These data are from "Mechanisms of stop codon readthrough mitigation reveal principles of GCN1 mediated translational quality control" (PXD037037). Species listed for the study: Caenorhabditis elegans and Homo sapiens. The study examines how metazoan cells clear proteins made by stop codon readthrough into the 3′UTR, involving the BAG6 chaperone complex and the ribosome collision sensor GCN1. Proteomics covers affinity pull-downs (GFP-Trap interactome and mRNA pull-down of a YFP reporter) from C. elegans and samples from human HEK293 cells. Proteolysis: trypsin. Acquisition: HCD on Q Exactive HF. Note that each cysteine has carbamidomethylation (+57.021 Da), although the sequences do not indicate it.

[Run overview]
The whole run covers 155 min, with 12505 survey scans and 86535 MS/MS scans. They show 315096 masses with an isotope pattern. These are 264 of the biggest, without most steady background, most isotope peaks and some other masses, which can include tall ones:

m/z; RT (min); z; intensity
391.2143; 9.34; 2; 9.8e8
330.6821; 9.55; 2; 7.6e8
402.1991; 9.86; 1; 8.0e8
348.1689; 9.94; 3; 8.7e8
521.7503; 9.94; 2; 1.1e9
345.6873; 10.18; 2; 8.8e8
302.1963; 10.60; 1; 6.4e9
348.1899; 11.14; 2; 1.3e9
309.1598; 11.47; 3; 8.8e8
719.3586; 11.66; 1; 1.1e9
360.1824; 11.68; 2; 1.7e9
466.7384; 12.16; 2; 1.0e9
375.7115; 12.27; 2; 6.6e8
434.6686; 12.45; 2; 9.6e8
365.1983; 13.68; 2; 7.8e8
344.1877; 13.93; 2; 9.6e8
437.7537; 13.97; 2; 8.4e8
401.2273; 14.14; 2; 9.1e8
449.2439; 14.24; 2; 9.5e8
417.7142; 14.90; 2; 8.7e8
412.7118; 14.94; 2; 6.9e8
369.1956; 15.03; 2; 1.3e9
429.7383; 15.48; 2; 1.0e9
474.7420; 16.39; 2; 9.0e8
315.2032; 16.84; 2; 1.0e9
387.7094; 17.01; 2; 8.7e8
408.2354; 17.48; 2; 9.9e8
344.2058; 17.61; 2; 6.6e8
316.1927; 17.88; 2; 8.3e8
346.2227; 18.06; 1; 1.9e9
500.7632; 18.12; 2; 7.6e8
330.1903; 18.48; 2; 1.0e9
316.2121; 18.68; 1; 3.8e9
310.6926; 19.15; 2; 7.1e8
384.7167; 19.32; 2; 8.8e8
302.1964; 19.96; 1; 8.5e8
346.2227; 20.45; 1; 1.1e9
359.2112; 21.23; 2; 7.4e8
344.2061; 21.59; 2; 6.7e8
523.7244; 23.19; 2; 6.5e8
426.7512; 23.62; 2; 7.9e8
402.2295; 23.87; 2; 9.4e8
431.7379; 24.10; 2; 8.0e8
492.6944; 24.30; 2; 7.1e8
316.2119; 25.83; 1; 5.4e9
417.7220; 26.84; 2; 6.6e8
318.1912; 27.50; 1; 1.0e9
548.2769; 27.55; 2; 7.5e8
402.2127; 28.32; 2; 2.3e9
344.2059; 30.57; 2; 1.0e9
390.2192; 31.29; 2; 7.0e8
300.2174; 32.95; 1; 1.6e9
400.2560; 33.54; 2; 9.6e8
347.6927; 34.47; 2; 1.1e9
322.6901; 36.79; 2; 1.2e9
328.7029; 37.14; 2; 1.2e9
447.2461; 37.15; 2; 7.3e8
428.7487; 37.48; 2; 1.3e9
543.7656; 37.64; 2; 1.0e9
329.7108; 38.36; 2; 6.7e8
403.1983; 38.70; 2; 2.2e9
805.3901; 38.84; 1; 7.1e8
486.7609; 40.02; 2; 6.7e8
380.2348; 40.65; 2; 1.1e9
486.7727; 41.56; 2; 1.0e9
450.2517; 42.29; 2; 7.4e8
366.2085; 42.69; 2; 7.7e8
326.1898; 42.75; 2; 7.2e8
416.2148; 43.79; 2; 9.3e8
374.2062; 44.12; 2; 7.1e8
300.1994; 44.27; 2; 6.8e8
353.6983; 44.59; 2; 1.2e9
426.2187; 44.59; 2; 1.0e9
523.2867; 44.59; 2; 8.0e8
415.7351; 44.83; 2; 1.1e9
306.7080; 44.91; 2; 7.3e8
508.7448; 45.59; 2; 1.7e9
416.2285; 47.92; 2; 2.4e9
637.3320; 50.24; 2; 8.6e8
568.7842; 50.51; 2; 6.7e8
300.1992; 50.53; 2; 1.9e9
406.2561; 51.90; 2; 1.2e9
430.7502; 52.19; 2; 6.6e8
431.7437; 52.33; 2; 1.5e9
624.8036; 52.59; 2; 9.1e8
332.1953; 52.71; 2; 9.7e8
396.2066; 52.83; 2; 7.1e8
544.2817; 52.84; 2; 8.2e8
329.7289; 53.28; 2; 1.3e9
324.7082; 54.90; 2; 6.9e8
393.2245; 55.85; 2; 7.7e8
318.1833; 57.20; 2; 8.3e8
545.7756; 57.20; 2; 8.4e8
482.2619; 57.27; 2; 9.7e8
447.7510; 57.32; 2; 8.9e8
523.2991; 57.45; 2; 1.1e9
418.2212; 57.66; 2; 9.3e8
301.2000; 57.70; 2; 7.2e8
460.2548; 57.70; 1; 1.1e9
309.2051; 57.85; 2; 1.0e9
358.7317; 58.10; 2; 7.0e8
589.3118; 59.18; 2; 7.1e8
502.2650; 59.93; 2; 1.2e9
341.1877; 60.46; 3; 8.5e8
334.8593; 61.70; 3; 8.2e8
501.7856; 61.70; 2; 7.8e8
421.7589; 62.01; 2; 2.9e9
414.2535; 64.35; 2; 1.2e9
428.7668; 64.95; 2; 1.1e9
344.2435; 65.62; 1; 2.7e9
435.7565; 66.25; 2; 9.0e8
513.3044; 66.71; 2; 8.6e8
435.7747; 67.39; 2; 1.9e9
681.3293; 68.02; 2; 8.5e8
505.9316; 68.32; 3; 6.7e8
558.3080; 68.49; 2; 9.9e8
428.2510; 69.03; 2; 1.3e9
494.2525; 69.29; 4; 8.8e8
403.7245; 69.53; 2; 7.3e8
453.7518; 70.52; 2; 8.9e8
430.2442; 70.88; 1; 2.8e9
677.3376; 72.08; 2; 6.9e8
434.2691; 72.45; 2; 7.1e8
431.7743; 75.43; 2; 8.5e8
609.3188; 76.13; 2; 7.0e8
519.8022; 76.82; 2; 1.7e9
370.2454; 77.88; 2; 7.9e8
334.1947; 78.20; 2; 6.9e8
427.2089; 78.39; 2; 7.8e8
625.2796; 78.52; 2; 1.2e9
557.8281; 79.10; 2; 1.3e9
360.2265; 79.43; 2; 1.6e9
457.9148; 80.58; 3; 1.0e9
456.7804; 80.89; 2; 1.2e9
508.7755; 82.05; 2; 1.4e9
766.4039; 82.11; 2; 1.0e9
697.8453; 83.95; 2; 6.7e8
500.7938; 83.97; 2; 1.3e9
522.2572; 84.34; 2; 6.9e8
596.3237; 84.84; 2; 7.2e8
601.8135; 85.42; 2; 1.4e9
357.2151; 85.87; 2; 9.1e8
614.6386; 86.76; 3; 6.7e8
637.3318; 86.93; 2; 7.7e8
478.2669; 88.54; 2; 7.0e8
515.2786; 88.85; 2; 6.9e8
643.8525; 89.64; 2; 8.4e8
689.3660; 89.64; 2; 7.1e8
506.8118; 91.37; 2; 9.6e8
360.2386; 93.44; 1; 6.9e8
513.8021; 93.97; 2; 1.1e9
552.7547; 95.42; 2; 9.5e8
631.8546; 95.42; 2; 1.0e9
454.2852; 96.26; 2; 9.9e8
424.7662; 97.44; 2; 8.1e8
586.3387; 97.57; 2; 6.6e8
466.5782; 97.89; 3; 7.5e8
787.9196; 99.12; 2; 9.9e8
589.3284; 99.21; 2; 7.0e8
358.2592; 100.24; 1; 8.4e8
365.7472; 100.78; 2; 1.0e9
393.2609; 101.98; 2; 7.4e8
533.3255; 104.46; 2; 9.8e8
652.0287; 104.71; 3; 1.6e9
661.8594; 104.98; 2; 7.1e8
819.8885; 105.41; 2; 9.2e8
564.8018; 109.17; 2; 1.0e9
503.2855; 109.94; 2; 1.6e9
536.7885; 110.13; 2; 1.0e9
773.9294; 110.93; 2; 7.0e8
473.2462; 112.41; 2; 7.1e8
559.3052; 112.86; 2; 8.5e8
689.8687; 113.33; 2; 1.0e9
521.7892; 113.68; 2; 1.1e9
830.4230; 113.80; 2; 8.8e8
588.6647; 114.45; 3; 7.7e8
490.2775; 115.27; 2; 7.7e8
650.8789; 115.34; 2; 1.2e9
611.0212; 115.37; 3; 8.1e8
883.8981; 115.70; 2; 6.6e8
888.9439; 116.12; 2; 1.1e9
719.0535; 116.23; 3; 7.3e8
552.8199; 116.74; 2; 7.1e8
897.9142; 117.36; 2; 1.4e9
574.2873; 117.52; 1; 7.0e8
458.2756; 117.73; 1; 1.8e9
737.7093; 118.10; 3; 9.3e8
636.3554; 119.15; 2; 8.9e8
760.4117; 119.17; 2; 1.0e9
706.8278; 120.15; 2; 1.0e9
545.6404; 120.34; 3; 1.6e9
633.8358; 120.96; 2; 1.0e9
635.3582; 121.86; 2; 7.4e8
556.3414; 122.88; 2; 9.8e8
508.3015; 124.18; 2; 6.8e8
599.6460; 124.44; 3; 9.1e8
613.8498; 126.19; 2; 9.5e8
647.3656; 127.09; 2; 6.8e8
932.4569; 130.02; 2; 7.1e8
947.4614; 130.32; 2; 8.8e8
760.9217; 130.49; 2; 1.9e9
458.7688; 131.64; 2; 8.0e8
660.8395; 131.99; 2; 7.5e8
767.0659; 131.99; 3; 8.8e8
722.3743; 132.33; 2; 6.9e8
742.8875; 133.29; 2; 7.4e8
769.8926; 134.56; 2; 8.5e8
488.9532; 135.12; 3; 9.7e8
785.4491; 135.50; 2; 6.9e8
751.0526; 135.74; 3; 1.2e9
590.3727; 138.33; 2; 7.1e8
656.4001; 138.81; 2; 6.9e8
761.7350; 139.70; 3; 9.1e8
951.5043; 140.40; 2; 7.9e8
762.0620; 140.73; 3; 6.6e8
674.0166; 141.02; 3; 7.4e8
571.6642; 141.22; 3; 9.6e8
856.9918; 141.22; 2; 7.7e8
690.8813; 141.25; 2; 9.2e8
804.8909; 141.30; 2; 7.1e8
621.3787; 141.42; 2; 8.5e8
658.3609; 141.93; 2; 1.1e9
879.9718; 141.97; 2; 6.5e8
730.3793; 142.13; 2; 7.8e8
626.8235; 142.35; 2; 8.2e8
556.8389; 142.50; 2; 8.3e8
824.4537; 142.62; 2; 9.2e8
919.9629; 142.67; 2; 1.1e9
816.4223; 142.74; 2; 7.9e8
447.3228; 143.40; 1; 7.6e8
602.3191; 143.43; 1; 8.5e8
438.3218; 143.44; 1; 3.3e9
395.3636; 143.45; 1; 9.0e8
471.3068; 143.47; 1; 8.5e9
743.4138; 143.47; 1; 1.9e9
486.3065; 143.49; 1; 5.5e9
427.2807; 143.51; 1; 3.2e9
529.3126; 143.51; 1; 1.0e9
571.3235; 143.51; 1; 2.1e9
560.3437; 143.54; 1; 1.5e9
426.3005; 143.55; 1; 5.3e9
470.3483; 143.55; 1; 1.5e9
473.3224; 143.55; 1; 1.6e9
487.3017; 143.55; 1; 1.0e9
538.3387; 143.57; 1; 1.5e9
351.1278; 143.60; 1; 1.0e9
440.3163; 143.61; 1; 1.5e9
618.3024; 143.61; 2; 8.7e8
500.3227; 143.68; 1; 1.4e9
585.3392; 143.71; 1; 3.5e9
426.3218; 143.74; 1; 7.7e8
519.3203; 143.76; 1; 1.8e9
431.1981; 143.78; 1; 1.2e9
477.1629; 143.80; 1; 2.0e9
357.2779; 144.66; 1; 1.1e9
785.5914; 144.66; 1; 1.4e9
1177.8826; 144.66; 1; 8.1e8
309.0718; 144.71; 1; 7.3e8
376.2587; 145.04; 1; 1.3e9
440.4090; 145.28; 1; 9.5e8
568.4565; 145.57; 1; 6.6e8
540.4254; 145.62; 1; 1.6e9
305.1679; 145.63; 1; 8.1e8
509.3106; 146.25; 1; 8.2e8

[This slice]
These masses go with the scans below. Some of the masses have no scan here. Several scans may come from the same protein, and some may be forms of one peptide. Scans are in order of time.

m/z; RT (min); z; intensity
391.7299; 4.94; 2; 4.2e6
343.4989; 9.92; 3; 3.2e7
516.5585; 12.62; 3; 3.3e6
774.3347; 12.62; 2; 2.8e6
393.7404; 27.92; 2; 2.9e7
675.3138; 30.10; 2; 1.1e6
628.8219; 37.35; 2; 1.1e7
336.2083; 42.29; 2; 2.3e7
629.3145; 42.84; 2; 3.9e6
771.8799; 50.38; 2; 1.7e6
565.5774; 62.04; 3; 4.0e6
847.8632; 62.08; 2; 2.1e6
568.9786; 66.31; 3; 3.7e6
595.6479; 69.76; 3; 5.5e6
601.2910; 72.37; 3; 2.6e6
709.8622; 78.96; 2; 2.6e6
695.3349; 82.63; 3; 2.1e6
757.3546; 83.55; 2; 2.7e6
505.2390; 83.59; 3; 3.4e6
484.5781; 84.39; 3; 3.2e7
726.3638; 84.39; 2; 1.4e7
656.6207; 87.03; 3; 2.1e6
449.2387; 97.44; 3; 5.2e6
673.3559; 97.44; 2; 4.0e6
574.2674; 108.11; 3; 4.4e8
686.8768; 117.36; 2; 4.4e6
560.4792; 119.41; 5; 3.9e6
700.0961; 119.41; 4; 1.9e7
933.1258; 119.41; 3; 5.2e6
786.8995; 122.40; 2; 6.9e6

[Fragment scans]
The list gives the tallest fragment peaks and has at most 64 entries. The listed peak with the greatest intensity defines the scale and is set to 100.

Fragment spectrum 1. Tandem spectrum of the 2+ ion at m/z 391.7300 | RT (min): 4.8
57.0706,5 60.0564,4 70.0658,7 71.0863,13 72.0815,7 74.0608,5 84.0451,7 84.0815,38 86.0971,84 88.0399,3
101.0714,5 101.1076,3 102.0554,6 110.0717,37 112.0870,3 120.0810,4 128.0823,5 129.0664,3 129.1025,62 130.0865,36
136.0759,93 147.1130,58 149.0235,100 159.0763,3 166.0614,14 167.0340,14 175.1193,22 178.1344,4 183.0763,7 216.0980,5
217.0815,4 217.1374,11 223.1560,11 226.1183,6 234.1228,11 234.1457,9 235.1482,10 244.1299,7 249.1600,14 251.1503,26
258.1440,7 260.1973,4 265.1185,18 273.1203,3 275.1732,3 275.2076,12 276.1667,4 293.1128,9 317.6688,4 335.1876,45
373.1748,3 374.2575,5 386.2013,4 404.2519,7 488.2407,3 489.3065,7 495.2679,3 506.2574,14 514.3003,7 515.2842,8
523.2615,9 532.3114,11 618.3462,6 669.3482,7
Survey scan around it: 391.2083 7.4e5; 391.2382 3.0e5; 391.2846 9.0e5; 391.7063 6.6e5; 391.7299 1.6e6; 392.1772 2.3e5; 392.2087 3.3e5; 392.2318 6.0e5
Sequences that fit: {"LHQSGIK": "95%"}
Protein: ABC transporter domain-containing protein (pmp-5, H2L034)
Annotation: Imm-L/I (86.0971), y_1-H2O (129.1025), y_1 (147.1130), y_6 2+ (335.1876), Imm-K-NH3 (84.0815), Imm-H (110.0717), y_1-NH3 (130.0865), b_2 (251.1503), y_5 (532.3114), a_2 (223.1560), b_5 (523.2615), y_5-NH3 (515.2842), y_4 (404.2519), Imm-Q-NH3 (84.0451), y_5-NH3 2+ (258.1440), y_5-H2O (514.3003), Imm-Q (101.0714), y_2 (260.1973), int. QSGI (386.2013), a_5 (495.2679), int. QSG (273.1203), Imm-K (101.1076)

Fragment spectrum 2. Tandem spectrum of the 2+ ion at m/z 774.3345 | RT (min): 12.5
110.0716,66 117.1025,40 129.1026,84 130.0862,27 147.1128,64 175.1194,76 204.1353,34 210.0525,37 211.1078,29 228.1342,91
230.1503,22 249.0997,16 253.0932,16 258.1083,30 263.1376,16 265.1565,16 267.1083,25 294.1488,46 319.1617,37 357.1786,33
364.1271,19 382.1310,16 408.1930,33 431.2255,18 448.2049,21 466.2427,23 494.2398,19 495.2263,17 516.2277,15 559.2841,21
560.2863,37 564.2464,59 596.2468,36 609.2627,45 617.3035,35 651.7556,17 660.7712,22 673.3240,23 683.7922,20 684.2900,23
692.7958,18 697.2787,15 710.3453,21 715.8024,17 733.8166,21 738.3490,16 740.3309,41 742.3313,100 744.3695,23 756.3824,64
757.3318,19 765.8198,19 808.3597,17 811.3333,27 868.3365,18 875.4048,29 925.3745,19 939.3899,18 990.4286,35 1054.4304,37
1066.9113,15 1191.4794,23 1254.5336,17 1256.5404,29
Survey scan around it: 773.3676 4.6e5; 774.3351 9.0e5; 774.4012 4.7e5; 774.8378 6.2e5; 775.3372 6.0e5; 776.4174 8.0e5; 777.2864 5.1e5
Sequences that fit: {"VQEHDMANQSNM[+15.9949]K": "99%"}
Protein: T20D4.11-like domain-containing protein (CELE_ZK105.1, Q965Z4)
Annotation: p-CH4SO 2+ (742.3313), b_2 (228.1342), y_1-H2O (129.1026), Imm-H (110.0716), y_1 (147.1128), y_10-CH4SO 2+ (564.2464), y_2 (294.1488), b_5 (609.2627), y_9 (1054.4304), y_10 2+ (596.2468), y_9-CH4SO (990.4286), b_3 (357.1786), y_3 (408.1930), y_8-CH4SO (875.4048), y_11-CH4SO (1256.5404), b_2-NH3 (211.1078), b_7 (811.3333), y_1-NH3 (130.0862), y_6-CH4SO (673.3240), a_4 (466.2427), y_10 (1191.4794), y_2-CH4SO (230.1503), y_11 2+ (660.7712), y_5-CH4SO (559.2841), b_8 (925.3745), b_4 (494.2398), p-NH3 2+ (765.8198), y_4-CH4SO (431.2255), y_8 (939.3899), y_7 (808.3597), y_4 (495.2263), b_11 (1254.5336), y_11-H2O 2+ (651.7556), y_12-H2O 2+ (715.8024)

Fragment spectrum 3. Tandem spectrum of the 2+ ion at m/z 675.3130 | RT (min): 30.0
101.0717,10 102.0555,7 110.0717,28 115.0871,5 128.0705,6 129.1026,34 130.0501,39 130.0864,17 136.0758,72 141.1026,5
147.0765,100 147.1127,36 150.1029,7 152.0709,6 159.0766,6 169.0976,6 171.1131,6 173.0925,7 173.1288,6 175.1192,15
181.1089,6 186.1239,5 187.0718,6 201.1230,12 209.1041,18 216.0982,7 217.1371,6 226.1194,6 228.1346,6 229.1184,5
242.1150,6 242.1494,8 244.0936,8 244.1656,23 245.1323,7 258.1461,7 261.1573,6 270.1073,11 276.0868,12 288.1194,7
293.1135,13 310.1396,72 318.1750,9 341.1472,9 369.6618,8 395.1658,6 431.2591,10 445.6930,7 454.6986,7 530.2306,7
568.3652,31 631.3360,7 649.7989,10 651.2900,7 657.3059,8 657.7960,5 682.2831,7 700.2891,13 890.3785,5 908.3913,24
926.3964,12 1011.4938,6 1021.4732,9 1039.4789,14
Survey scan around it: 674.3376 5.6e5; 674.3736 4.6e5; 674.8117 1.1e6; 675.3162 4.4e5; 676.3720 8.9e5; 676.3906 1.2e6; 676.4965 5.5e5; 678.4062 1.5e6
Sequences that fit: {"HAPGSSNSSTIYQ via the M+1 peak": "99%"}
Protein: Rho-associated protein kinase let-502 (let-502, P92199)
Annotation: y_1 (147.0765), Imm-Y (136.0758), y_2 (310.1396), y_1-NH3 (130.0501), Imm-H (110.0717), b_10-H2O (908.3913), b_2 (209.1041), b_11 (1039.4789), y_2-NH3 (293.1135), b_10 (926.3964), Imm-Q (101.0717), b_11-H2O (1021.4732), b_8 2+ (369.6618), b_7 (651.2900), b_10-H2O 2+ (454.6986), int. PGS (242.1150), a_2 (181.1089), int. AP (169.0976), int. APG (226.1194), int. AP-CO (141.1026)

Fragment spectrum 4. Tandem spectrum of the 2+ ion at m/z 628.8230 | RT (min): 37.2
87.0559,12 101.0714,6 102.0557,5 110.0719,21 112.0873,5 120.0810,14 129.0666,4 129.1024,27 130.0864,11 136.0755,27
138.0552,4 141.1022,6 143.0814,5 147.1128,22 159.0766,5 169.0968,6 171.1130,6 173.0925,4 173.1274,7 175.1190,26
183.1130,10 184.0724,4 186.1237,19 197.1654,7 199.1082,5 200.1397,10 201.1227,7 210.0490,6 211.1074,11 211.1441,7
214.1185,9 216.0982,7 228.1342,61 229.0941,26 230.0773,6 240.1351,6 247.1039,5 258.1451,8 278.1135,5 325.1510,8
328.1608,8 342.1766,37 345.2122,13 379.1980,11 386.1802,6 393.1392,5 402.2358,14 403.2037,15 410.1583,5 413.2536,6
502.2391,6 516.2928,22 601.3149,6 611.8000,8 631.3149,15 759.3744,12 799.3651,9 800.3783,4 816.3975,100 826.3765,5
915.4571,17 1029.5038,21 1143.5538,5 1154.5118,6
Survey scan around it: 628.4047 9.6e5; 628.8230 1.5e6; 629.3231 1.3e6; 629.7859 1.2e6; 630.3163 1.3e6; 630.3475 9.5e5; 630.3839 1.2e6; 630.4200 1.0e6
Sequences that fit: {"INNVGQDINNR": "99%"}
Protein: Slit-like 3 protein (CELE_Y53H1B.2, G5EDV7)
Annotation: y_7 (816.3975), b_2 (228.1342), b_3 (342.1766), int. NN (229.0941), y_1 (175.1190), y_4 (516.2928), y_9 (1029.5038), int. NV-CO (186.1237), y_8 (915.4571), y_5 (631.3149), y_3 (403.2037), y_6 (759.3744), Imm-N (87.0559), b_2-NH3 (211.1074), a_2 (200.1397), y_7-NH3 (799.3651), int. NV (214.1185), int. NNV (328.1608), b_3-NH3 (325.1510), Imm-Q (101.0714), y_3-NH3 (386.1802), Imm-R-NH3 (112.0873), y_10 (1143.5538)

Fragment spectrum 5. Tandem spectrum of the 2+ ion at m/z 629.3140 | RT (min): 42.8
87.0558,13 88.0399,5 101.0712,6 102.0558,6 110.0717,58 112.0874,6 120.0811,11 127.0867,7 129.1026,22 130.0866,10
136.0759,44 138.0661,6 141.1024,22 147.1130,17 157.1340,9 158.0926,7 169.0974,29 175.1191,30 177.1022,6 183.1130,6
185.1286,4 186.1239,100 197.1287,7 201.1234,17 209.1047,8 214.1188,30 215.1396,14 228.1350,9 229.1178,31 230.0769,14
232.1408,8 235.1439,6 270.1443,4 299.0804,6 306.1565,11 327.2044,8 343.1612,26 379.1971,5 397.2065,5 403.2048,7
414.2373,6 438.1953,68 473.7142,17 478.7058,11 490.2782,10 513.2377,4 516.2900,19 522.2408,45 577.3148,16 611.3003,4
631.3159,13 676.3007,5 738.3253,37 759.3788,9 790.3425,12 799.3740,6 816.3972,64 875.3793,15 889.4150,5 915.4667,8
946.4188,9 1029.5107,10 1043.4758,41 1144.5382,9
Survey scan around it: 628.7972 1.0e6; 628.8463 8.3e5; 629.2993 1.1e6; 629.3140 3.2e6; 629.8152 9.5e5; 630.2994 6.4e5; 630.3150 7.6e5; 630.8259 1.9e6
Compared with scan 4, the neutral mass is about 0.98 Da heavier. The peaks in common include that scan's y_1, y_3, y_4, y_5, y_6, y_7, y_8 and y_9. Moved by the same mass: that scan's b_2 to 229.1178, b_3 to 343.1612, y_10 to 1144.5382.
Sequences that fit: {"IN[+0.9840]NVGQDINNR": "99%"}
Protein: Slit-like 3 protein (CELE_Y53H1B.2, G5EDV7)
Annotation: y_7 (816.3972), b_2 (229.1178), y_1 (175.1191), b_3 (343.1612), y_4 (516.2900), a_2 (201.1234), y_5 (631.3159), Imm-N (87.0558), y_9 (1029.5107), y_6 (759.3788), y_10 (1144.5382), y_8 (915.4667), y_1-NH3 (158.0926), y_3 (403.2048), y_7-NH3 (799.3740), Imm-R-NH3 (112.0874), Imm-Q (101.0712), Imm-D (88.0399)

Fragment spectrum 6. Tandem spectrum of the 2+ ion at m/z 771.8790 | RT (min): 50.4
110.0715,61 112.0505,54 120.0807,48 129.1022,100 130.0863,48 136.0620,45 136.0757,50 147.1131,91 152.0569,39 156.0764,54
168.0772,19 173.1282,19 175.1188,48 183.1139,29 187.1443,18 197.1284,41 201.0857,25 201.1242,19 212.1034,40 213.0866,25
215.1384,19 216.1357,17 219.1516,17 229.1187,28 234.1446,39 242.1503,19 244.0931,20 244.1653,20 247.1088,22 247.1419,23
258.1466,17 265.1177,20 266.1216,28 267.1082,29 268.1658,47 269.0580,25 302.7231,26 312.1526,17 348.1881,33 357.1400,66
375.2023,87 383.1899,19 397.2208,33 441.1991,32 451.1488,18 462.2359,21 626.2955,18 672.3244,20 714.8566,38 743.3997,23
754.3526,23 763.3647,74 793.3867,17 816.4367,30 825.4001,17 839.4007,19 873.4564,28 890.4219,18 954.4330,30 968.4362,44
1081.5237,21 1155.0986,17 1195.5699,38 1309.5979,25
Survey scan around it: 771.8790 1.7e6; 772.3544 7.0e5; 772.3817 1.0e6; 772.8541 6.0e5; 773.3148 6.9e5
Sequences that fit: {"GGPNELRDELNNSK": "99%"}
Protein: Putative endoplasmic reticulum metallopeptidase 1-A (B0495.7, Q09216)
Annotation: y_1-H2O (129.1022), y_1 (147.1131), p-NH3 2+ (763.3647), y_1-NH3 (130.0863), b_9 (968.4362), b_3 (212.1034), y_2 (234.1446), y_12 2+ (714.8566), b_11 (1195.5699), y_3 (348.1881), b_12 (1309.5979), y_4 (462.2359), b_10 (1081.5237), b_8 (839.4007), y_2-H2O (216.1357)

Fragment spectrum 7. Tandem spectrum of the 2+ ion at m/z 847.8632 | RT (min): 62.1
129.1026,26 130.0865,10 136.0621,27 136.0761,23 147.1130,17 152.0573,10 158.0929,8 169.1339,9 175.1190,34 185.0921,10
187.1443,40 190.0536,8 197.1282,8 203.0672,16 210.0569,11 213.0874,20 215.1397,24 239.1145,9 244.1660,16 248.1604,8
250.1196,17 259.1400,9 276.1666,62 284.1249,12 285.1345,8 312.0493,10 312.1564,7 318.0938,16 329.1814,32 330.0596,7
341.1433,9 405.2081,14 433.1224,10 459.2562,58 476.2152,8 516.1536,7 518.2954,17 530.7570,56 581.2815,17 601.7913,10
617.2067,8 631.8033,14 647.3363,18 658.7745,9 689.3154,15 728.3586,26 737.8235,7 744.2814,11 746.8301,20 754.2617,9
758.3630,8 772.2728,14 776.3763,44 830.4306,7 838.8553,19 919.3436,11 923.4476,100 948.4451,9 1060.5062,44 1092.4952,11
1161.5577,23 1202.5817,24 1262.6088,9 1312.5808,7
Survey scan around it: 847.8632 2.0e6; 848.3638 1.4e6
Sequences that fit: {"SDDDTTHFEEIETR": "99%"}
Protein: Rho-associated protein kinase let-502 (let-502, P92199)
Annotation: y_7 (923.4476), y_2 (276.1666), y_8 2+ (530.7570), y_6 (776.3763), y_8 (1060.5062), y_1 (175.1190), y_9 (1161.5577), y_12 2+ (746.8301), p-H2O 2+ (838.8553), y_5 (647.3363), y_9 2+ (581.2815), y_4 (518.2954), b_3 (318.0938), b_2 (203.0672), y_11 2+ (689.3154), y_10 2+ (631.8033), b_7 (772.2728), y_3 (405.2081), b_8 (919.3436), a_7 (744.2814), b_4 (433.1224), b_7-H2O (754.2617), int. TH (239.1145), y_2-NH3 (259.1400), y_10 (1262.6088), int. HF (285.1345), b_6-H2O (617.2067), y_6-H2O (758.3630), y_1-NH3 (158.0929), y_12-H2O 2+ (737.8235), b_5-H2O (516.1536)
Looks chimeric with: VPDAGYGSGYPGDPNTK (2+), giving y_1 (147.1130), b_2 (197.1282), y_2 (248.1604), b_3 (312.1564), y_4 (459.2562), y_7 (728.3586), y_9 (948.4451), y_11 (1092.4952), y_13 (1312.5808)

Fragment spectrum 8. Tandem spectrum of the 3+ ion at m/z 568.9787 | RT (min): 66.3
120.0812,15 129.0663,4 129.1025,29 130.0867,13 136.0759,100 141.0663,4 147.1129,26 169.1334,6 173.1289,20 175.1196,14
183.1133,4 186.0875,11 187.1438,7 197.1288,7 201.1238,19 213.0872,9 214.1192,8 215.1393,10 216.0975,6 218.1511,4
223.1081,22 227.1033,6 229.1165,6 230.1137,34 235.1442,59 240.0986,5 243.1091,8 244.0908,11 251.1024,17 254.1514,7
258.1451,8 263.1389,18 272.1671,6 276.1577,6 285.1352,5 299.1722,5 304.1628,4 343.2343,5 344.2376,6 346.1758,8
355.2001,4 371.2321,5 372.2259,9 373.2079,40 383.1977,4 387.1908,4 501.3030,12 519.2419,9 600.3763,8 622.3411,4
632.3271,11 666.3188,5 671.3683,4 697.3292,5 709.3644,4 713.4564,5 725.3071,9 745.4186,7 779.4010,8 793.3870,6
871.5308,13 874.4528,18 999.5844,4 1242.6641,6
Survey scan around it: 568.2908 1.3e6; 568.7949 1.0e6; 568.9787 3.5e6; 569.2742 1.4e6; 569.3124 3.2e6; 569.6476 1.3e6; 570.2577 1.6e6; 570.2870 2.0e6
Sequences that fit: {"ISYVNEQGTIVKPEK": "99%"}
Protein: Probable UDP-N-acetylglucosamine pyrophosphorylase (C36A4.4, Q18493)
Annotation: Imm-Y (136.0759), y_3 (373.2079), y_1-H2O (129.1025), y_1 (147.1129), a_2 (173.1289), b_2 (201.1238), y_8 (871.5308), y_1-NH3 (130.0867), y_4 (501.3030), y_5 (600.3763), b_3-H2O (346.1758), y_2-H2O (258.1451), y_2 (276.1577), y_11 (1242.6641), y_6 (713.4564), int. GTIV (371.2321), b_2-H2O (183.1133), y_3-H2O (355.2001), y_12 2+ (671.3683), y_9 (999.5844)

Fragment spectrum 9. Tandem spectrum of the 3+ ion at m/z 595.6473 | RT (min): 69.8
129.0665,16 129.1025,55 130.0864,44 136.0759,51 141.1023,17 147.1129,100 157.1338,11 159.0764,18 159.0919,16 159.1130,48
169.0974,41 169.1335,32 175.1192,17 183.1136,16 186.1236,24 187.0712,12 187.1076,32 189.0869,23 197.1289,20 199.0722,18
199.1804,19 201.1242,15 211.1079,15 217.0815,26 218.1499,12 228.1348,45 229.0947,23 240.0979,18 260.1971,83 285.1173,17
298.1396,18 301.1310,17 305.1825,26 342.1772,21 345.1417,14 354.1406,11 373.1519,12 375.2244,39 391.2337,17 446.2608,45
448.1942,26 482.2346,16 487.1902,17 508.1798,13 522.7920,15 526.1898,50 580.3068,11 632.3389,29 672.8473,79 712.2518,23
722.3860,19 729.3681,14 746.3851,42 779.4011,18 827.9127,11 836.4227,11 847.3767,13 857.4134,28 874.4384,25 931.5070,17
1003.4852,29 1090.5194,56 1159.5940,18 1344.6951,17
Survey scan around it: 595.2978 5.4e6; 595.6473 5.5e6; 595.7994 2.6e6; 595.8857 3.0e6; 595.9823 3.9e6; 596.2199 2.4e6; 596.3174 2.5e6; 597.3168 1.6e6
Relative to scan 4, the neutral mass is about 528.29 Da heavier. Shared peaks include that scan's b_2 and b_3. Shifted by that mass: scan 4's y_3 to 931.5070 (y_8 here), y_5 to 1159.5940 (y_10 here), y_7 to 1344.6951 (y_12 here).
Sequences that fit: {"INNVGQDINNRLESAK": "99%"}
Protein: Slit-like 3 protein (CELE_Y53H1B.2, G5EDV7)
Annotation: y_1 (147.1129), y_12 2+ (672.8473), y_1-H2O (129.1025), b_2 (228.1348), y_1-NH3 (130.0864), y_3 (305.1825), b_3 (342.1772), y_13 2+ (722.3860), y_14 2+ (779.4011), y_10 (1159.5940), y_8 (931.5070), y_12 (1344.6951), y_2-NH3 (201.1242), y_9 2+ (522.7920), b_2-NH3 (211.1079), y_2 (218.1499), y_15-NH3 2+ (827.9127), y_15 2+ (836.4227), y_10 2+ (580.3068)

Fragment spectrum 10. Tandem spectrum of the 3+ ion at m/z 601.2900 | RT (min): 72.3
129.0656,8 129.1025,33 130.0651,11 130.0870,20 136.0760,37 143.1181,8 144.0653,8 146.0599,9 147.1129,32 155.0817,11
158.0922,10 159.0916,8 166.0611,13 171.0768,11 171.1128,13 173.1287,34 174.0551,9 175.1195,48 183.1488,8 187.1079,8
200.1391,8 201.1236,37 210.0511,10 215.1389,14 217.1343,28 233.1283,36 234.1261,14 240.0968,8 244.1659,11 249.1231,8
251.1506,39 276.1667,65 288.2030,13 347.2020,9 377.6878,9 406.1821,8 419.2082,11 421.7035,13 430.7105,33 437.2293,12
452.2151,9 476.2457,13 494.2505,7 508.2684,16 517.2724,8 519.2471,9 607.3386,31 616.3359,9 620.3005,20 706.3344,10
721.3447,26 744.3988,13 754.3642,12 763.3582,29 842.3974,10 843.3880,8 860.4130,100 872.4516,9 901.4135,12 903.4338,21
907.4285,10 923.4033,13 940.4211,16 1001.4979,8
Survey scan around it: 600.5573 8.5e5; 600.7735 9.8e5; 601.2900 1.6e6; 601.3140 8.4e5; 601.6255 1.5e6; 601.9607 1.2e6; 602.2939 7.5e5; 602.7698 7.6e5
Sequences that fit: {"IHWAVM[+15.9949]TSPGTEEATR": "99%"}
Protein: Probable UDP-N-acetylglucosamine pyrophosphorylase (C36A4.4, Q18493)
Annotation: y_8 (860.4130), y_2 (276.1667), y_1 (175.1195), b_2 (251.1506), y_8 2+ (430.7105), b_5 (607.3386), y_7 (763.3582), b_4 (508.2684), int. AV (171.1128), y_8-H2O 2+ (421.7035), y_4 (476.2457), b_6 (754.3642), b_3 (437.2293), b_7-H2O 2+ (419.2082), int. PG (155.0817), y_6 (706.3344), y_1-NH3 (158.0922), y_8-H2O (842.3974), b_6 2+ (377.6878), y_3 (347.2020), Imm-W (159.0916), y_8-NH3 (843.3880), int. AV-CO (143.1181), int. HWAV (494.2505)

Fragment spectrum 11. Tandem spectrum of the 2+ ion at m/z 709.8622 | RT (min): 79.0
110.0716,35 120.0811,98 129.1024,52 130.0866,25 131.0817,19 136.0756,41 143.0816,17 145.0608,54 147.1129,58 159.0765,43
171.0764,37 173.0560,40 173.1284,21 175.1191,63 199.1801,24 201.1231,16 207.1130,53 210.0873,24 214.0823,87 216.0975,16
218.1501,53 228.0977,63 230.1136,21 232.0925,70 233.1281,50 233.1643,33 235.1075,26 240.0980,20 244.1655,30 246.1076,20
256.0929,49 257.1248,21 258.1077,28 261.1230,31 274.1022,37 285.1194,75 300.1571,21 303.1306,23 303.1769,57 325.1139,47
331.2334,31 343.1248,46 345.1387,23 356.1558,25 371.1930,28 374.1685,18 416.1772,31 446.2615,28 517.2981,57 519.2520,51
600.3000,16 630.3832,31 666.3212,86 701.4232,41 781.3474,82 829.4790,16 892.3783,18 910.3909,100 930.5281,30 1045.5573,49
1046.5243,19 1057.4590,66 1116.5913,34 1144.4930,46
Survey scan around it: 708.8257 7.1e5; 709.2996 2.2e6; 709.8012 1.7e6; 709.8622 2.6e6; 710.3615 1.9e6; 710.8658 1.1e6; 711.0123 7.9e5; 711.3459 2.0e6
Sequences that fit: {"SGSAADTQAIADIAK": "99%"}
Protein: Proteasome subunit beta (pbs-1, Q966I8)
Annotation: b_3-H2O (214.0823), b_4-H2O (285.1194), b_3 (232.0925), y_1 (147.1129), y_5 (517.2981), b_2 (145.0608), y_2 (218.1501), y_1-H2O (129.1024), y_10 (1045.5573), y_7 (701.4232), y_11 (1116.5913), y_6 (630.3832), int. ADTQ (416.1772), y_3 (331.2334), y_9 (930.5281), int. AIAD (371.1930), int. AAD (258.1077), y_4 (446.2615), y_1-NH3 (130.0866), b_5-H2O (356.1558), int. DTQ (345.1387), b_4 (303.1306), int. IAD (300.1571), int. SAA (230.1136), b_5 (374.1685), y_2-NH3 (201.1231), y_8 (829.4790), int. GSA (216.0975)
Looks chimeric with: DGTSFEDFSEQR (2+), giving b_2 (173.0560), y_1 (175.1191), b_3 (274.1022), y_2 (303.1769), y_4 (519.2520), y_5 (666.3212), y_6 (781.3474), y_7 (910.3909), y_8 (1057.4590), y_9 (1144.4930)

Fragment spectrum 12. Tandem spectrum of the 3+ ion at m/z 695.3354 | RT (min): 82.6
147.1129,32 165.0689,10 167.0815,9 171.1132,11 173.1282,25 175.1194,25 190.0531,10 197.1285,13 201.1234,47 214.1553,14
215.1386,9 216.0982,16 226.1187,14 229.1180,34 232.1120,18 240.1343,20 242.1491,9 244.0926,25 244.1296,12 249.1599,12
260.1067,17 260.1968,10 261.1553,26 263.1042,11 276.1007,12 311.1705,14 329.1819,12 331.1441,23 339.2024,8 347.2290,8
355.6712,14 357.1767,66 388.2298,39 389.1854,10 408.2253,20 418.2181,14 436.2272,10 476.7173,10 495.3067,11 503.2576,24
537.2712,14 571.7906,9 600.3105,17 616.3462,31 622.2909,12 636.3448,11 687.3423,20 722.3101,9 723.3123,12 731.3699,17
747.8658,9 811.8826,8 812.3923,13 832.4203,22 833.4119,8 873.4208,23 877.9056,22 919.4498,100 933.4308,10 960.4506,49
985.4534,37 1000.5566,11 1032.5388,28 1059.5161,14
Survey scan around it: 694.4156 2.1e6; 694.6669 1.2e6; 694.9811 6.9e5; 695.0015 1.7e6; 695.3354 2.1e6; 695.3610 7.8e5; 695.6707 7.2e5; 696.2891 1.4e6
Sequences that fit: {"ISQMEEEGRGDTIVEFNK via the M+2 peak": "90%"}
Protein: UDP-glucuronate decarboxylase (sqv-1, G5EF65)
Annotation: b_2 (201.1234), y_1 (147.1129), y_2 (261.1553), a_2 (173.1282), y_3 (408.2253), y_4 (537.2712), b_3-H2O (311.1705), b_3 (329.1819), y_2-NH3 (244.1296), y_5 (636.3448), y_14 2+ (811.8826)

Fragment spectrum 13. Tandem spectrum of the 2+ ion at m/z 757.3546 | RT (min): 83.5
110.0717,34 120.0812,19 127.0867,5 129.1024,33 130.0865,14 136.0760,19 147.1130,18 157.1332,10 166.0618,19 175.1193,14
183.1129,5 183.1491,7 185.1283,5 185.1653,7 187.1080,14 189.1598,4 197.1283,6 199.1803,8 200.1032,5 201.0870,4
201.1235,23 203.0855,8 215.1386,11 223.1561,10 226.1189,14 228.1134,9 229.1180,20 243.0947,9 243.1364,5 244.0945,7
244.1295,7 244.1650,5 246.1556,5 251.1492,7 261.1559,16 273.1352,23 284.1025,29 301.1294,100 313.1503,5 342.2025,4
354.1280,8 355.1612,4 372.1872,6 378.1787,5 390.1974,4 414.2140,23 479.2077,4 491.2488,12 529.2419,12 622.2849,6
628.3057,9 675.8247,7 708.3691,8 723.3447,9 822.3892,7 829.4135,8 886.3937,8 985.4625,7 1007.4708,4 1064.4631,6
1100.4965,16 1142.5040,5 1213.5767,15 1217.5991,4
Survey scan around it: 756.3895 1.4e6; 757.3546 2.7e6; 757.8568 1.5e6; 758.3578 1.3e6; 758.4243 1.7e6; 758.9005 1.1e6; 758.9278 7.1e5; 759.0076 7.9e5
Sequences that fit: {"YHIDVYTMTENK": "99%"}
Protein: Proteasome subunit beta (pbs-1, Q966I8)
Annotation: b_2 (301.1294), Imm-H (110.0717), y_1-H2O (129.1024), int. ID-CO (201.1235), a_2 (273.1352), b_3 (414.2140), int. ID (229.1180), Imm-Y (136.0760), y_1 (147.1130), y_2 (261.1559), y_9 (1100.4965), y_10 (1213.5767), y_1-NH3 (130.0865), b_4 (529.2419), y_4 (491.2488), int. HI-CO (223.1561), b_5 (628.3057), y_6 (723.3447), y_7 (886.3937), int. HI (251.1492), y_2-NH3 (244.1295), y_11 2+ (675.8247), int. EN (244.0945), y_8 (985.4625), y_5 (622.2849), y_3-H2O (372.1872), y_3 (390.1974)

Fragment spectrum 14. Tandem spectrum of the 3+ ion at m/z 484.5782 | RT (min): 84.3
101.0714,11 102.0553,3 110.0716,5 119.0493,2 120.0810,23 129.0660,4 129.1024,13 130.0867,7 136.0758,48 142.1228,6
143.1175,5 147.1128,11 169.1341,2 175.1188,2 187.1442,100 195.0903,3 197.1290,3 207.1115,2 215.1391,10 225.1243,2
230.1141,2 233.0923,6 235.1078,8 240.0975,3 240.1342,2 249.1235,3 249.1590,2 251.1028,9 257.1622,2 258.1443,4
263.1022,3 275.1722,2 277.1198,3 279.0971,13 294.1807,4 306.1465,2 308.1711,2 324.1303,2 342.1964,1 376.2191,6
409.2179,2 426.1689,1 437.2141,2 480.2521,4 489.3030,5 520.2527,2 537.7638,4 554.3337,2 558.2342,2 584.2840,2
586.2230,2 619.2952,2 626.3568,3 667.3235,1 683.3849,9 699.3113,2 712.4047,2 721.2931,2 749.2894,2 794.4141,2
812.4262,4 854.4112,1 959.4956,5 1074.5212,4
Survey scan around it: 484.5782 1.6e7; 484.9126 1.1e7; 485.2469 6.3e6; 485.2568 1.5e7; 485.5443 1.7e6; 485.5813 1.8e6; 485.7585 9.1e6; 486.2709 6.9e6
Sequences that fit: {"TIYDFEGHLTQK": "99%"}
Protein: Putative endoplasmic reticulum metallopeptidase 1-A (B0495.7, Q09216)
Annotation: a_2 (187.1442), Imm-Y (136.0758), Imm-F (120.0810), y_1-H2O (129.1024), int. YD (279.0971), y_1 (147.1128), Imm-Q (101.0714), b_2 (215.1391), int. YD-CO (251.1028), y_6 (683.3849), int. DF-CO (235.1078), y_1-NH3 (130.0867), y_3 (376.2191), y_8 (959.4956), y_4 (489.3030), Imm-H (110.0716), y_7 (812.4262), y_9 2+ (537.7638), y_8 2+ (480.2521), y_9 (1074.5212), y_2-NH3 (258.1443), int. FE-CO (249.1235), b_2-H2O (197.1290), int. FE (277.1198), Imm-E (102.0553), int. DF (263.1022), y_5 (626.3568), y_2-H2O (257.1622), int. GHLT (409.2179), int. EGH (324.1303), int. GHL (308.1711), y_2 (275.1722), y_10 2+ (619.2952), int. EGHL (437.2141), y_7-H2O (794.4141), int. TQ (230.1141), y_6 2+ (342.1964), int. YDF (426.1689), y_11-NH3 2+ (667.3235)

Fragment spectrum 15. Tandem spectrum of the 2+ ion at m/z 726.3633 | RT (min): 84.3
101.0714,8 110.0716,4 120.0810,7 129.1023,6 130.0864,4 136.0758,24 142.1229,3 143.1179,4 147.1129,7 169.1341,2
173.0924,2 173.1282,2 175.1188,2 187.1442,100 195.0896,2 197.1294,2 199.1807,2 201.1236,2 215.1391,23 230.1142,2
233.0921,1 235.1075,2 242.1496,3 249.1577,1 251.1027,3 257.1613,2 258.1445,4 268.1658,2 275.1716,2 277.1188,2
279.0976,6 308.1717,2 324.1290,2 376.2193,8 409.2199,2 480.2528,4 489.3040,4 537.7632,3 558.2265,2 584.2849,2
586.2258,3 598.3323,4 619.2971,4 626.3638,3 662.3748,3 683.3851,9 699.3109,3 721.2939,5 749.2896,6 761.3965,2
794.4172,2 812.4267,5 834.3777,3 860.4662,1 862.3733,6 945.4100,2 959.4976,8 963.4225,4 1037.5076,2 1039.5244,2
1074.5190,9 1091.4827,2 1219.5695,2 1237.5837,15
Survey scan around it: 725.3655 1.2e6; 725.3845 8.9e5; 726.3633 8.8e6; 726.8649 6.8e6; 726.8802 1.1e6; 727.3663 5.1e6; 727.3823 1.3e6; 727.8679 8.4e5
The same neutral mass as scan 14, at another charge and at about the same time. The peaks in common include that scan's y_5, y_6, y_7, y_8, y_8 2+, y_9, y_9 2+ and y_10 2+.
Sequences that fit: {"TIYDFEGHLTQK": "99%"}
Protein: Putative endoplasmic reticulum metallopeptidase 1-A (B0495.7, Q09216)
Annotation: a_2 (187.1442), Imm-Y (136.0758), b_2 (215.1391), y_10 (1237.5837), y_6 (683.3851), y_9 (1074.5190), Imm-Q (101.0714), y_3 (376.2193), y_8 (959.4976), y_1 (147.1129), Imm-F (120.0810), int. YD (279.0976), y_1-H2O (129.1023), y_7 (812.4267), y_4 (489.3040), Imm-H (110.0716), y_1-NH3 (130.0864), y_10 2+ (619.2971), y_2-NH3 (258.1445), b_8 (963.4225), y_8 2+ (480.2528), y_5 (626.3638), int. YD-CO (251.1027), y_9 2+ (537.7632), int. GHL (308.1717), y_10-H2O (1219.5695), int. TQ (230.1142), y_2-H2O (257.1613), int. EGH (324.1290), b_8-H2O (945.4100), y_7-H2O (794.4172), y_2 (275.1716), int. FE (277.1188), b_2-H2O (197.1294), int. GH (195.0896), int. GHLT (409.2199)

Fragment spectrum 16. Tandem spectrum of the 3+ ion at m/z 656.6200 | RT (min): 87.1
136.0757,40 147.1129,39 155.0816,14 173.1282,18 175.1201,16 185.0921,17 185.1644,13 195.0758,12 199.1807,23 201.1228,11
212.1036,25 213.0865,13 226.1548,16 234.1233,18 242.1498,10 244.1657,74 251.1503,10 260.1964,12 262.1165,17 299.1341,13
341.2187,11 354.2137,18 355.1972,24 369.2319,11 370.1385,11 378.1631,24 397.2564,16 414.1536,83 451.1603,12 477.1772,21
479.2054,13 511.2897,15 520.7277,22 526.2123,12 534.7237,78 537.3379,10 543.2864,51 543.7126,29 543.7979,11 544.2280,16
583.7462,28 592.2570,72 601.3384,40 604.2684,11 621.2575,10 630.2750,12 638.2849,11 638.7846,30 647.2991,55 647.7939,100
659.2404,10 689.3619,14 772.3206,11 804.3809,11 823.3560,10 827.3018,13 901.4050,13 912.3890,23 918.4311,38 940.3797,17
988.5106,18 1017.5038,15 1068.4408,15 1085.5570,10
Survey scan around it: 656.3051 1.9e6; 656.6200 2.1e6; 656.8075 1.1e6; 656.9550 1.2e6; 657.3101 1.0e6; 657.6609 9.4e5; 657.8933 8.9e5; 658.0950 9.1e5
Sequences that fit: {"NPDFDCTTVNDYEHIK": "99%"}
Protein: Slit-like 3 protein (CELE_Y53H1B.2, G5EDV7)
Annotation: Imm-Y (136.0757), y_1 (147.1129), y_7 (918.4311), b_2 (212.1036), y_3 (397.2564), y_8 (1017.5038), y_5 (689.3619), y_7-NH3 (901.4050), a_3 (299.1341), y_2 (260.1964), b_2-NH3 (195.0758), y_6 (804.3809)

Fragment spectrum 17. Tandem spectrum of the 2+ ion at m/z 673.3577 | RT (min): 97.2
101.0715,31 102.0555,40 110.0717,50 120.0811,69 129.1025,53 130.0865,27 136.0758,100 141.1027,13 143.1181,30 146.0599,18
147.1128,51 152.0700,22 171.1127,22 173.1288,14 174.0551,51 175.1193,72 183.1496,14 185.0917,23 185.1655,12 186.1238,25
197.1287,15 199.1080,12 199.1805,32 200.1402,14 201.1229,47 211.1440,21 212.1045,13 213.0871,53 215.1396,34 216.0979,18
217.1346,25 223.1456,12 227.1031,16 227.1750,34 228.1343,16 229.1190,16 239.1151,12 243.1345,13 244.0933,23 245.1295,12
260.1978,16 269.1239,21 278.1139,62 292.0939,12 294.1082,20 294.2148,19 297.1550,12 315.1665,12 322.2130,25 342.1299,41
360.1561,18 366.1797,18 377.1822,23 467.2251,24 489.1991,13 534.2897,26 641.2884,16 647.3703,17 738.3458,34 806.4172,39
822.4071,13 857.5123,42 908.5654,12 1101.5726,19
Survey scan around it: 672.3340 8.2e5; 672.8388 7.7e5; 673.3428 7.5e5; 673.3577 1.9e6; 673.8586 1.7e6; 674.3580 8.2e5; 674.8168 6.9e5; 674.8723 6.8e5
Sequences that fit: {"FPDEPLISTQAK": "99%"}
Protein: Rho-associated protein kinase let-502 (let-502, P92199)
Annotation: Imm-F (120.0811), y_1-H2O (129.1025), y_1 (147.1128), y_2-NH3 (201.1229), y_8 (857.5123), int. PDE (342.1299), Imm-E (102.0555), Imm-Q (101.0715), y_1-NH3 (130.0865), y_5 (534.2897), a_2 (217.1346), y_10 (1101.5726), b_3 (360.1561), y_6 (647.3703), y_2-H2O (200.1402), b_4 (489.1991), b_2 (245.1295)

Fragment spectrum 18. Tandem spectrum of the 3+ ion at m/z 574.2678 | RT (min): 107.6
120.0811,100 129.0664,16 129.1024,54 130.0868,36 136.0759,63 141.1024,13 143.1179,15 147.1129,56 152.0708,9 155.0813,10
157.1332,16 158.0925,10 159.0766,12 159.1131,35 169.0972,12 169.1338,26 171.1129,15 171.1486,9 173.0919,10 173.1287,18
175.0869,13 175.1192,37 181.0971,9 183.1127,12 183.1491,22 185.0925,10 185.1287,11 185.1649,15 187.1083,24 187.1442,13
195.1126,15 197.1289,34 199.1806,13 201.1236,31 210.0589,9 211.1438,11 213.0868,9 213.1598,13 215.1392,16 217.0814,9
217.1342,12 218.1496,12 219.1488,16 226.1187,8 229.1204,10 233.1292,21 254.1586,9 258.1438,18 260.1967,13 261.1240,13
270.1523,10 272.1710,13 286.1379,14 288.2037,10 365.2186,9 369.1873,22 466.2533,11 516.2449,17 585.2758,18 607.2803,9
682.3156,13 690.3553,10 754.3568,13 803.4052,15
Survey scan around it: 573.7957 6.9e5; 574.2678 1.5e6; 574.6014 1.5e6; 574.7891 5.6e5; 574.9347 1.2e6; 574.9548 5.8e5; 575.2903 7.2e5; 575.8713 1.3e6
Sequences that fit: unknown

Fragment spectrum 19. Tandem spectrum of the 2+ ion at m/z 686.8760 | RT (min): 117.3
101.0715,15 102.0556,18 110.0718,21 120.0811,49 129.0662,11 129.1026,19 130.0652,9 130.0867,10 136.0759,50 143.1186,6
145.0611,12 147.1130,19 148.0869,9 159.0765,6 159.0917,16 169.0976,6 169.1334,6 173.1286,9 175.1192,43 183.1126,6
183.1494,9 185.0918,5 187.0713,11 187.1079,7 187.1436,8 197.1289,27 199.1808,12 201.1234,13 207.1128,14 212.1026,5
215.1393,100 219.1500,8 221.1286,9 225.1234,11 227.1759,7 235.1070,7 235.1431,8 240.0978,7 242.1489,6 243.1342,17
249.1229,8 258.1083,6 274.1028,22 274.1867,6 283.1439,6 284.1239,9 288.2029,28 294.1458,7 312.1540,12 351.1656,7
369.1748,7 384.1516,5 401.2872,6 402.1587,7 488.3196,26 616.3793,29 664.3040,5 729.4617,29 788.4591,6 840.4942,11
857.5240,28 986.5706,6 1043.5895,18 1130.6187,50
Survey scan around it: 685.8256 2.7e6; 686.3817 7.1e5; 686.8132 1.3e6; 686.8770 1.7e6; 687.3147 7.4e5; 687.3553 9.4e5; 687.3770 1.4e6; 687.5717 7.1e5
Sequences that fit: {"EISGEQLQSILR": "99%"}
Protein: a variant or close relative of Microtubule-associated protein homolog maph-1.1 (maph-1.1, P91859)
Annotation: a_2 (215.1393), y_10 (1130.6187), y_1 (175.1192), y_5 (616.3793), y_6 (729.4617), y_2 (288.2029), y_7 (857.5240), y_4 (488.3196), int. SGE (274.1028), y_9 (1043.5895), a_1 (102.0556), b_2 (243.1342), Imm-Q (101.0715), int. IS (201.1234), b_3-H2O (312.1540), int. IL-CO (199.1808), int. SG (145.0611), int. GE (187.0713), y_7-NH3 (840.4942), b_2-H2O (225.1234), int. IS-CO (173.1286), int. IL (227.1759), int. EQ-H2O (240.0978), b_4-H2O (369.1748), int. GE-CO (159.0765), y_8 (986.5706), y_3 (401.2872), int. QL (242.1489), int. EQ (258.1083), int. IS-H2O (183.1126)

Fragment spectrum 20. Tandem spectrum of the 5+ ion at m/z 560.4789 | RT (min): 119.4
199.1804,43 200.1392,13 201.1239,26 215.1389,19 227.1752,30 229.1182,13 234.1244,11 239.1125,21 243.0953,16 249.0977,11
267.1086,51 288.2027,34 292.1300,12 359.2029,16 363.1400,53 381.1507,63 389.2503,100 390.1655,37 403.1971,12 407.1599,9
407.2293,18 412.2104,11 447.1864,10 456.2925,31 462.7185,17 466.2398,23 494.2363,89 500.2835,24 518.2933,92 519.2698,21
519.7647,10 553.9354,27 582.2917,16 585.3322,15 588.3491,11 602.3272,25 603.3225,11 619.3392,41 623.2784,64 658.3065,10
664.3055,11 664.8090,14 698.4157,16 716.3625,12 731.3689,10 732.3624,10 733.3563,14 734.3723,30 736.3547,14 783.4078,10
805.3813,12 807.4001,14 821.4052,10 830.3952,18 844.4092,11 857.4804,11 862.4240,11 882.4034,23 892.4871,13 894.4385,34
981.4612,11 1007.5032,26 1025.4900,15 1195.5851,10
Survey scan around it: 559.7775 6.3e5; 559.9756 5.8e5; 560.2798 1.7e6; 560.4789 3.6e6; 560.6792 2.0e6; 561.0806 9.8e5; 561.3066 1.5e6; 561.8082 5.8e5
Sequences that fit: {"HENIELSVATHYAHGIYQDTETLR via the M+1 peak": "99%"}
Protein: Putative endoplasmic reticulum metallopeptidase 1-A (B0495.7, Q09216)
Annotation: y_3 (389.2503), y_4 (518.2933), b_4 (494.2363), b_5 (623.2784), b_3 (381.1507), b_3-H2O (363.1400), b_2 (267.1086), y_5 (619.3392), y_2 (288.2027), y_6 (734.3723), b_15 3+ (553.9354), int. LS (201.1239), y_4-H2O (500.2835), a_4 (466.2398), a_2 (239.1125), int. TL (215.1389), b_15 2+ (830.3952), y_8 (1025.4900), b_13 2+ (733.3563), b_6 (736.3547), b_7-H2O (805.3813), y_6-H2O (716.3625), int. YQ (292.1300), b_7-H2O 2+ (403.1971), b_2-H2O (249.0977), y_7 (862.4240), y_10 (1195.5851)

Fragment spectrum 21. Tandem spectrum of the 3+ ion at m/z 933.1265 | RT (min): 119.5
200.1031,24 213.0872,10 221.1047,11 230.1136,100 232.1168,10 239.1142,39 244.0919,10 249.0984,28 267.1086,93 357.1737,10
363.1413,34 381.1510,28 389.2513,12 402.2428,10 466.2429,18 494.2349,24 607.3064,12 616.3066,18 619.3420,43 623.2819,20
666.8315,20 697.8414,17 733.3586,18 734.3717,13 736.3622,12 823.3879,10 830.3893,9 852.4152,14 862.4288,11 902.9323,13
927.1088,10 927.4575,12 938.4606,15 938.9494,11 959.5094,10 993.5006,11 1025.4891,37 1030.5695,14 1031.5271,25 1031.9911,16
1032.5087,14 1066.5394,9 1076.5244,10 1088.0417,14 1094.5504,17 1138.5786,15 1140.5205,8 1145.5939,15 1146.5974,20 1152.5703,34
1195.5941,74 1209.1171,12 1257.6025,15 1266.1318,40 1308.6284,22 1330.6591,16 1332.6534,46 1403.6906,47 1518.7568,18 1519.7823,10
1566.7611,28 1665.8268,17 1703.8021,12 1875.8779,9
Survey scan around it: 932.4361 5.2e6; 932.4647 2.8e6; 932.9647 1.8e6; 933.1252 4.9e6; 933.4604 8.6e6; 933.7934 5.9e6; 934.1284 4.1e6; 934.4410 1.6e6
Sequences that fit: {"HENIELSVATHYAHGIYQDTETLR": "99%"}
Protein: Putative endoplasmic reticulum metallopeptidase 1-A (B0495.7, Q09216)
Annotation: b_2 (267.1086), y_10 (1195.5941), y_12 (1403.6906), y_11 (1332.6534), y_5 (619.3420), y_22 2+ (1266.1318), a_2 (239.1142), y_8 (1025.4891), y_20 2+ (1152.5703), b_3-H2O (363.1413), y_13 (1566.7611), b_2-H2O (249.0984), b_3 (381.1510), b_4 (494.2349), b_5 (623.2819), y_11 2+ (666.8315), b_11 2+ (616.3066), b_13 2+ (733.3586), a_4 (466.2429), b_12 2+ (697.8414), b_10 (1094.5504), y_23 2+ (1330.6591), y_16 2+ (938.4606), y_9 (1138.5786), y_22-NH3 2+ (1257.6025), y_14 2+ (852.4152), b_18 2+ (1032.5087), y_19 2+ (1088.0417), y_15 2+ (902.9323), y_6 (734.3717), b_6 (736.3622), y_14 (1703.8021), b_11-H2O 2+ (607.3064), y_21 2+ (1209.1171), p-NH3 3+ (927.4575), y_3 (389.2513), b_9 (993.5006), y_7 (862.4288), int. EN (244.0919), p-H2O 3+ (927.1088), b_10-H2O (1076.5244), b_7 (823.3879), b_15 2+ (830.3893), y_16 (1875.8779), b_20 2+ (1140.5205)

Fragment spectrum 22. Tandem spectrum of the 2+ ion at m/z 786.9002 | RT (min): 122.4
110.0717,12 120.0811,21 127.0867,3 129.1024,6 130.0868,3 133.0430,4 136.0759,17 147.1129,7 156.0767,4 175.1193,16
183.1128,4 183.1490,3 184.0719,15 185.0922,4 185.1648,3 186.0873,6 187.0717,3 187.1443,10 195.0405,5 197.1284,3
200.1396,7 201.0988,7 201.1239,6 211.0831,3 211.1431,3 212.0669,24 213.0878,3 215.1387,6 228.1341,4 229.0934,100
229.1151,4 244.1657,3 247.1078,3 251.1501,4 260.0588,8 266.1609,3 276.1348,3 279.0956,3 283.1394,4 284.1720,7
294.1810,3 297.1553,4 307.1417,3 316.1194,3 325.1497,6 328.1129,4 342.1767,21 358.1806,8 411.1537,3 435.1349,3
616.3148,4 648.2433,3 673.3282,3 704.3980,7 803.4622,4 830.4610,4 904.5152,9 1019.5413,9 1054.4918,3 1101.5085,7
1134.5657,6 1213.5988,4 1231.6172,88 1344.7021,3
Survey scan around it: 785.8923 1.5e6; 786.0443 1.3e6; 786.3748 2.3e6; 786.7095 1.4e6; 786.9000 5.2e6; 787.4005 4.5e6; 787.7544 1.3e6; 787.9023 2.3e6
Sequences that fit: {"NNIPDDTVSSLLER": "99%"}
Protein: UDP-glucuronate decarboxylase (sqv-1, G5EF65)
Annotation: b_2 (229.0934), y_11 (1231.6172), b_2-NH3 (212.0669), b_3 (342.1767), y_1 (175.1193), y_9 (1019.5413), y_8 (904.5152), y_6 (704.3980), int. NI-CO (200.1396), a_2 (201.0988), int. TV (201.1239), b_3-NH3 (325.1497), y_10 (1134.5657), y_11 2+ (616.3148), int. PDD (328.1129), int. PD-CO (185.0922), int. NI (228.1341), y_7 (803.4622), int. TV-H2O (183.1128), y_11-H2O (1213.5988), int. IP (211.1431), int. PD (213.0878), int. IP-CO (183.1490), y_12 (1344.7021), b_2-H2O (211.0831)

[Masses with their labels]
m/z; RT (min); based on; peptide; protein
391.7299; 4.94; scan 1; LHQSGIK; pmp-5
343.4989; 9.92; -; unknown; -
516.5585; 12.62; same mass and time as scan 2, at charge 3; VQEHDMANQSNM[+15.9949]K; T20D4.11-like domain-containing protein (Q965Z4)
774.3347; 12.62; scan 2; VQEHDMANQSNM[+15.9949]K; T20D4.11-like domain-containing protein (Q965Z4)
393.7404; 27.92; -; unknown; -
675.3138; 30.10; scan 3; HAPGSSNSSTIYQ via the M+1 peak; let-502
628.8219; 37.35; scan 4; INNVGQDINNR; Slit-like 3 protein (G5EDV7)
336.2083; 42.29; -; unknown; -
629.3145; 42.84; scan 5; IN[+0.9840]NVGQDINNR; Slit-like 3 protein (G5EDV7)
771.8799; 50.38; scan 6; GGPNELRDELNNSK; B0495.7
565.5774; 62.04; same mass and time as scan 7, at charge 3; SDDDTTHFEEIETR; let-502
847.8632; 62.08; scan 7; SDDDTTHFEEIETR; let-502
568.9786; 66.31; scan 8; ISYVNEQGTIVKPEK; C36A4.4
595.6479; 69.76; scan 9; INNVGQDINNRLESAK; Slit-like 3 protein (G5EDV7)
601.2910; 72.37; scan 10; IHWAVM[+15.9949]TSPGTEEATR; C36A4.4
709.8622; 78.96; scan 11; SGSAADTQAIADIAK; pbs-1
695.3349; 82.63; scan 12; ISQMEEEGRGDTIVEFNK via the M+2 peak; sqv-1
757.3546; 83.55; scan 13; YHIDVYTMTENK; pbs-1
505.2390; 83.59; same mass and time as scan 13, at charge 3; YHIDVYTMTENK; pbs-1
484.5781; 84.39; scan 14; TIYDFEGHLTQK; B0495.7
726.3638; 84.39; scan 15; TIYDFEGHLTQK; B0495.7
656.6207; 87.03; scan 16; NPDFDCTTVNDYEHIK; Slit-like 3 protein (G5EDV7)
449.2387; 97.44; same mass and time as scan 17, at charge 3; FPDEPLISTQAK; let-502
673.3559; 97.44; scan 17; FPDEPLISTQAK; let-502
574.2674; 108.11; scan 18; unknown; -
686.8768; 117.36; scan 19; EISGEQLQSILR; a variant or close relative of maph-1.1
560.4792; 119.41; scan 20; HENIELSVATHYAHGIYQDTETLR via the M+1 peak; B0495.7
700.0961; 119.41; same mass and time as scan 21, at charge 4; HENIELSVATHYAHGIYQDTETLR; B0495.7
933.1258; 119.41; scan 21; HENIELSVATHYAHGIYQDTETLR; B0495.7
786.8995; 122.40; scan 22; NNIPDDTVSSLLER; sqv-1

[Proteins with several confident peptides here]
- Scans 3, 7 and 17: 3 peptides of Rho-associated protein kinase let-502 (let-502, P92199). These scans cover residues 291-302, 353-366 and 1161-1173 of its 1173 residues.
- Scans 4, 5, 9 and 16: 3 peptides of Slit-like 3 protein (CELE_Y53H1B.2, G5EDV7). These scans cover residues 89-104 and 180-195 of its 222 residues.
- Scans 6, 14, 15, 20 and 21: 3 peptides of Putative endoplasmic reticulum metallopeptidase 1-A (B0495.7, Q09216). These scans cover residues 6-19, 661-672 and 834-857 of its 895 residues.
- Scans 8 and 10: 2 peptides of Probable UDP-N-acetylglucosamine pyrophosphorylase (C36A4.4, Q18493). These scans cover residues 162-177 and 358-372 of its 484 residues.
- Scans 11 and 13: 2 peptides of Proteasome subunit beta (pbs-1, Q966I8). These scans cover residues 72-98 of its 242 residues.
- Scans 12 and 22: 2 peptides of UDP-glucuronate decarboxylase (sqv-1, G5EF65). These scans cover residues 53-84 of its 467 residues.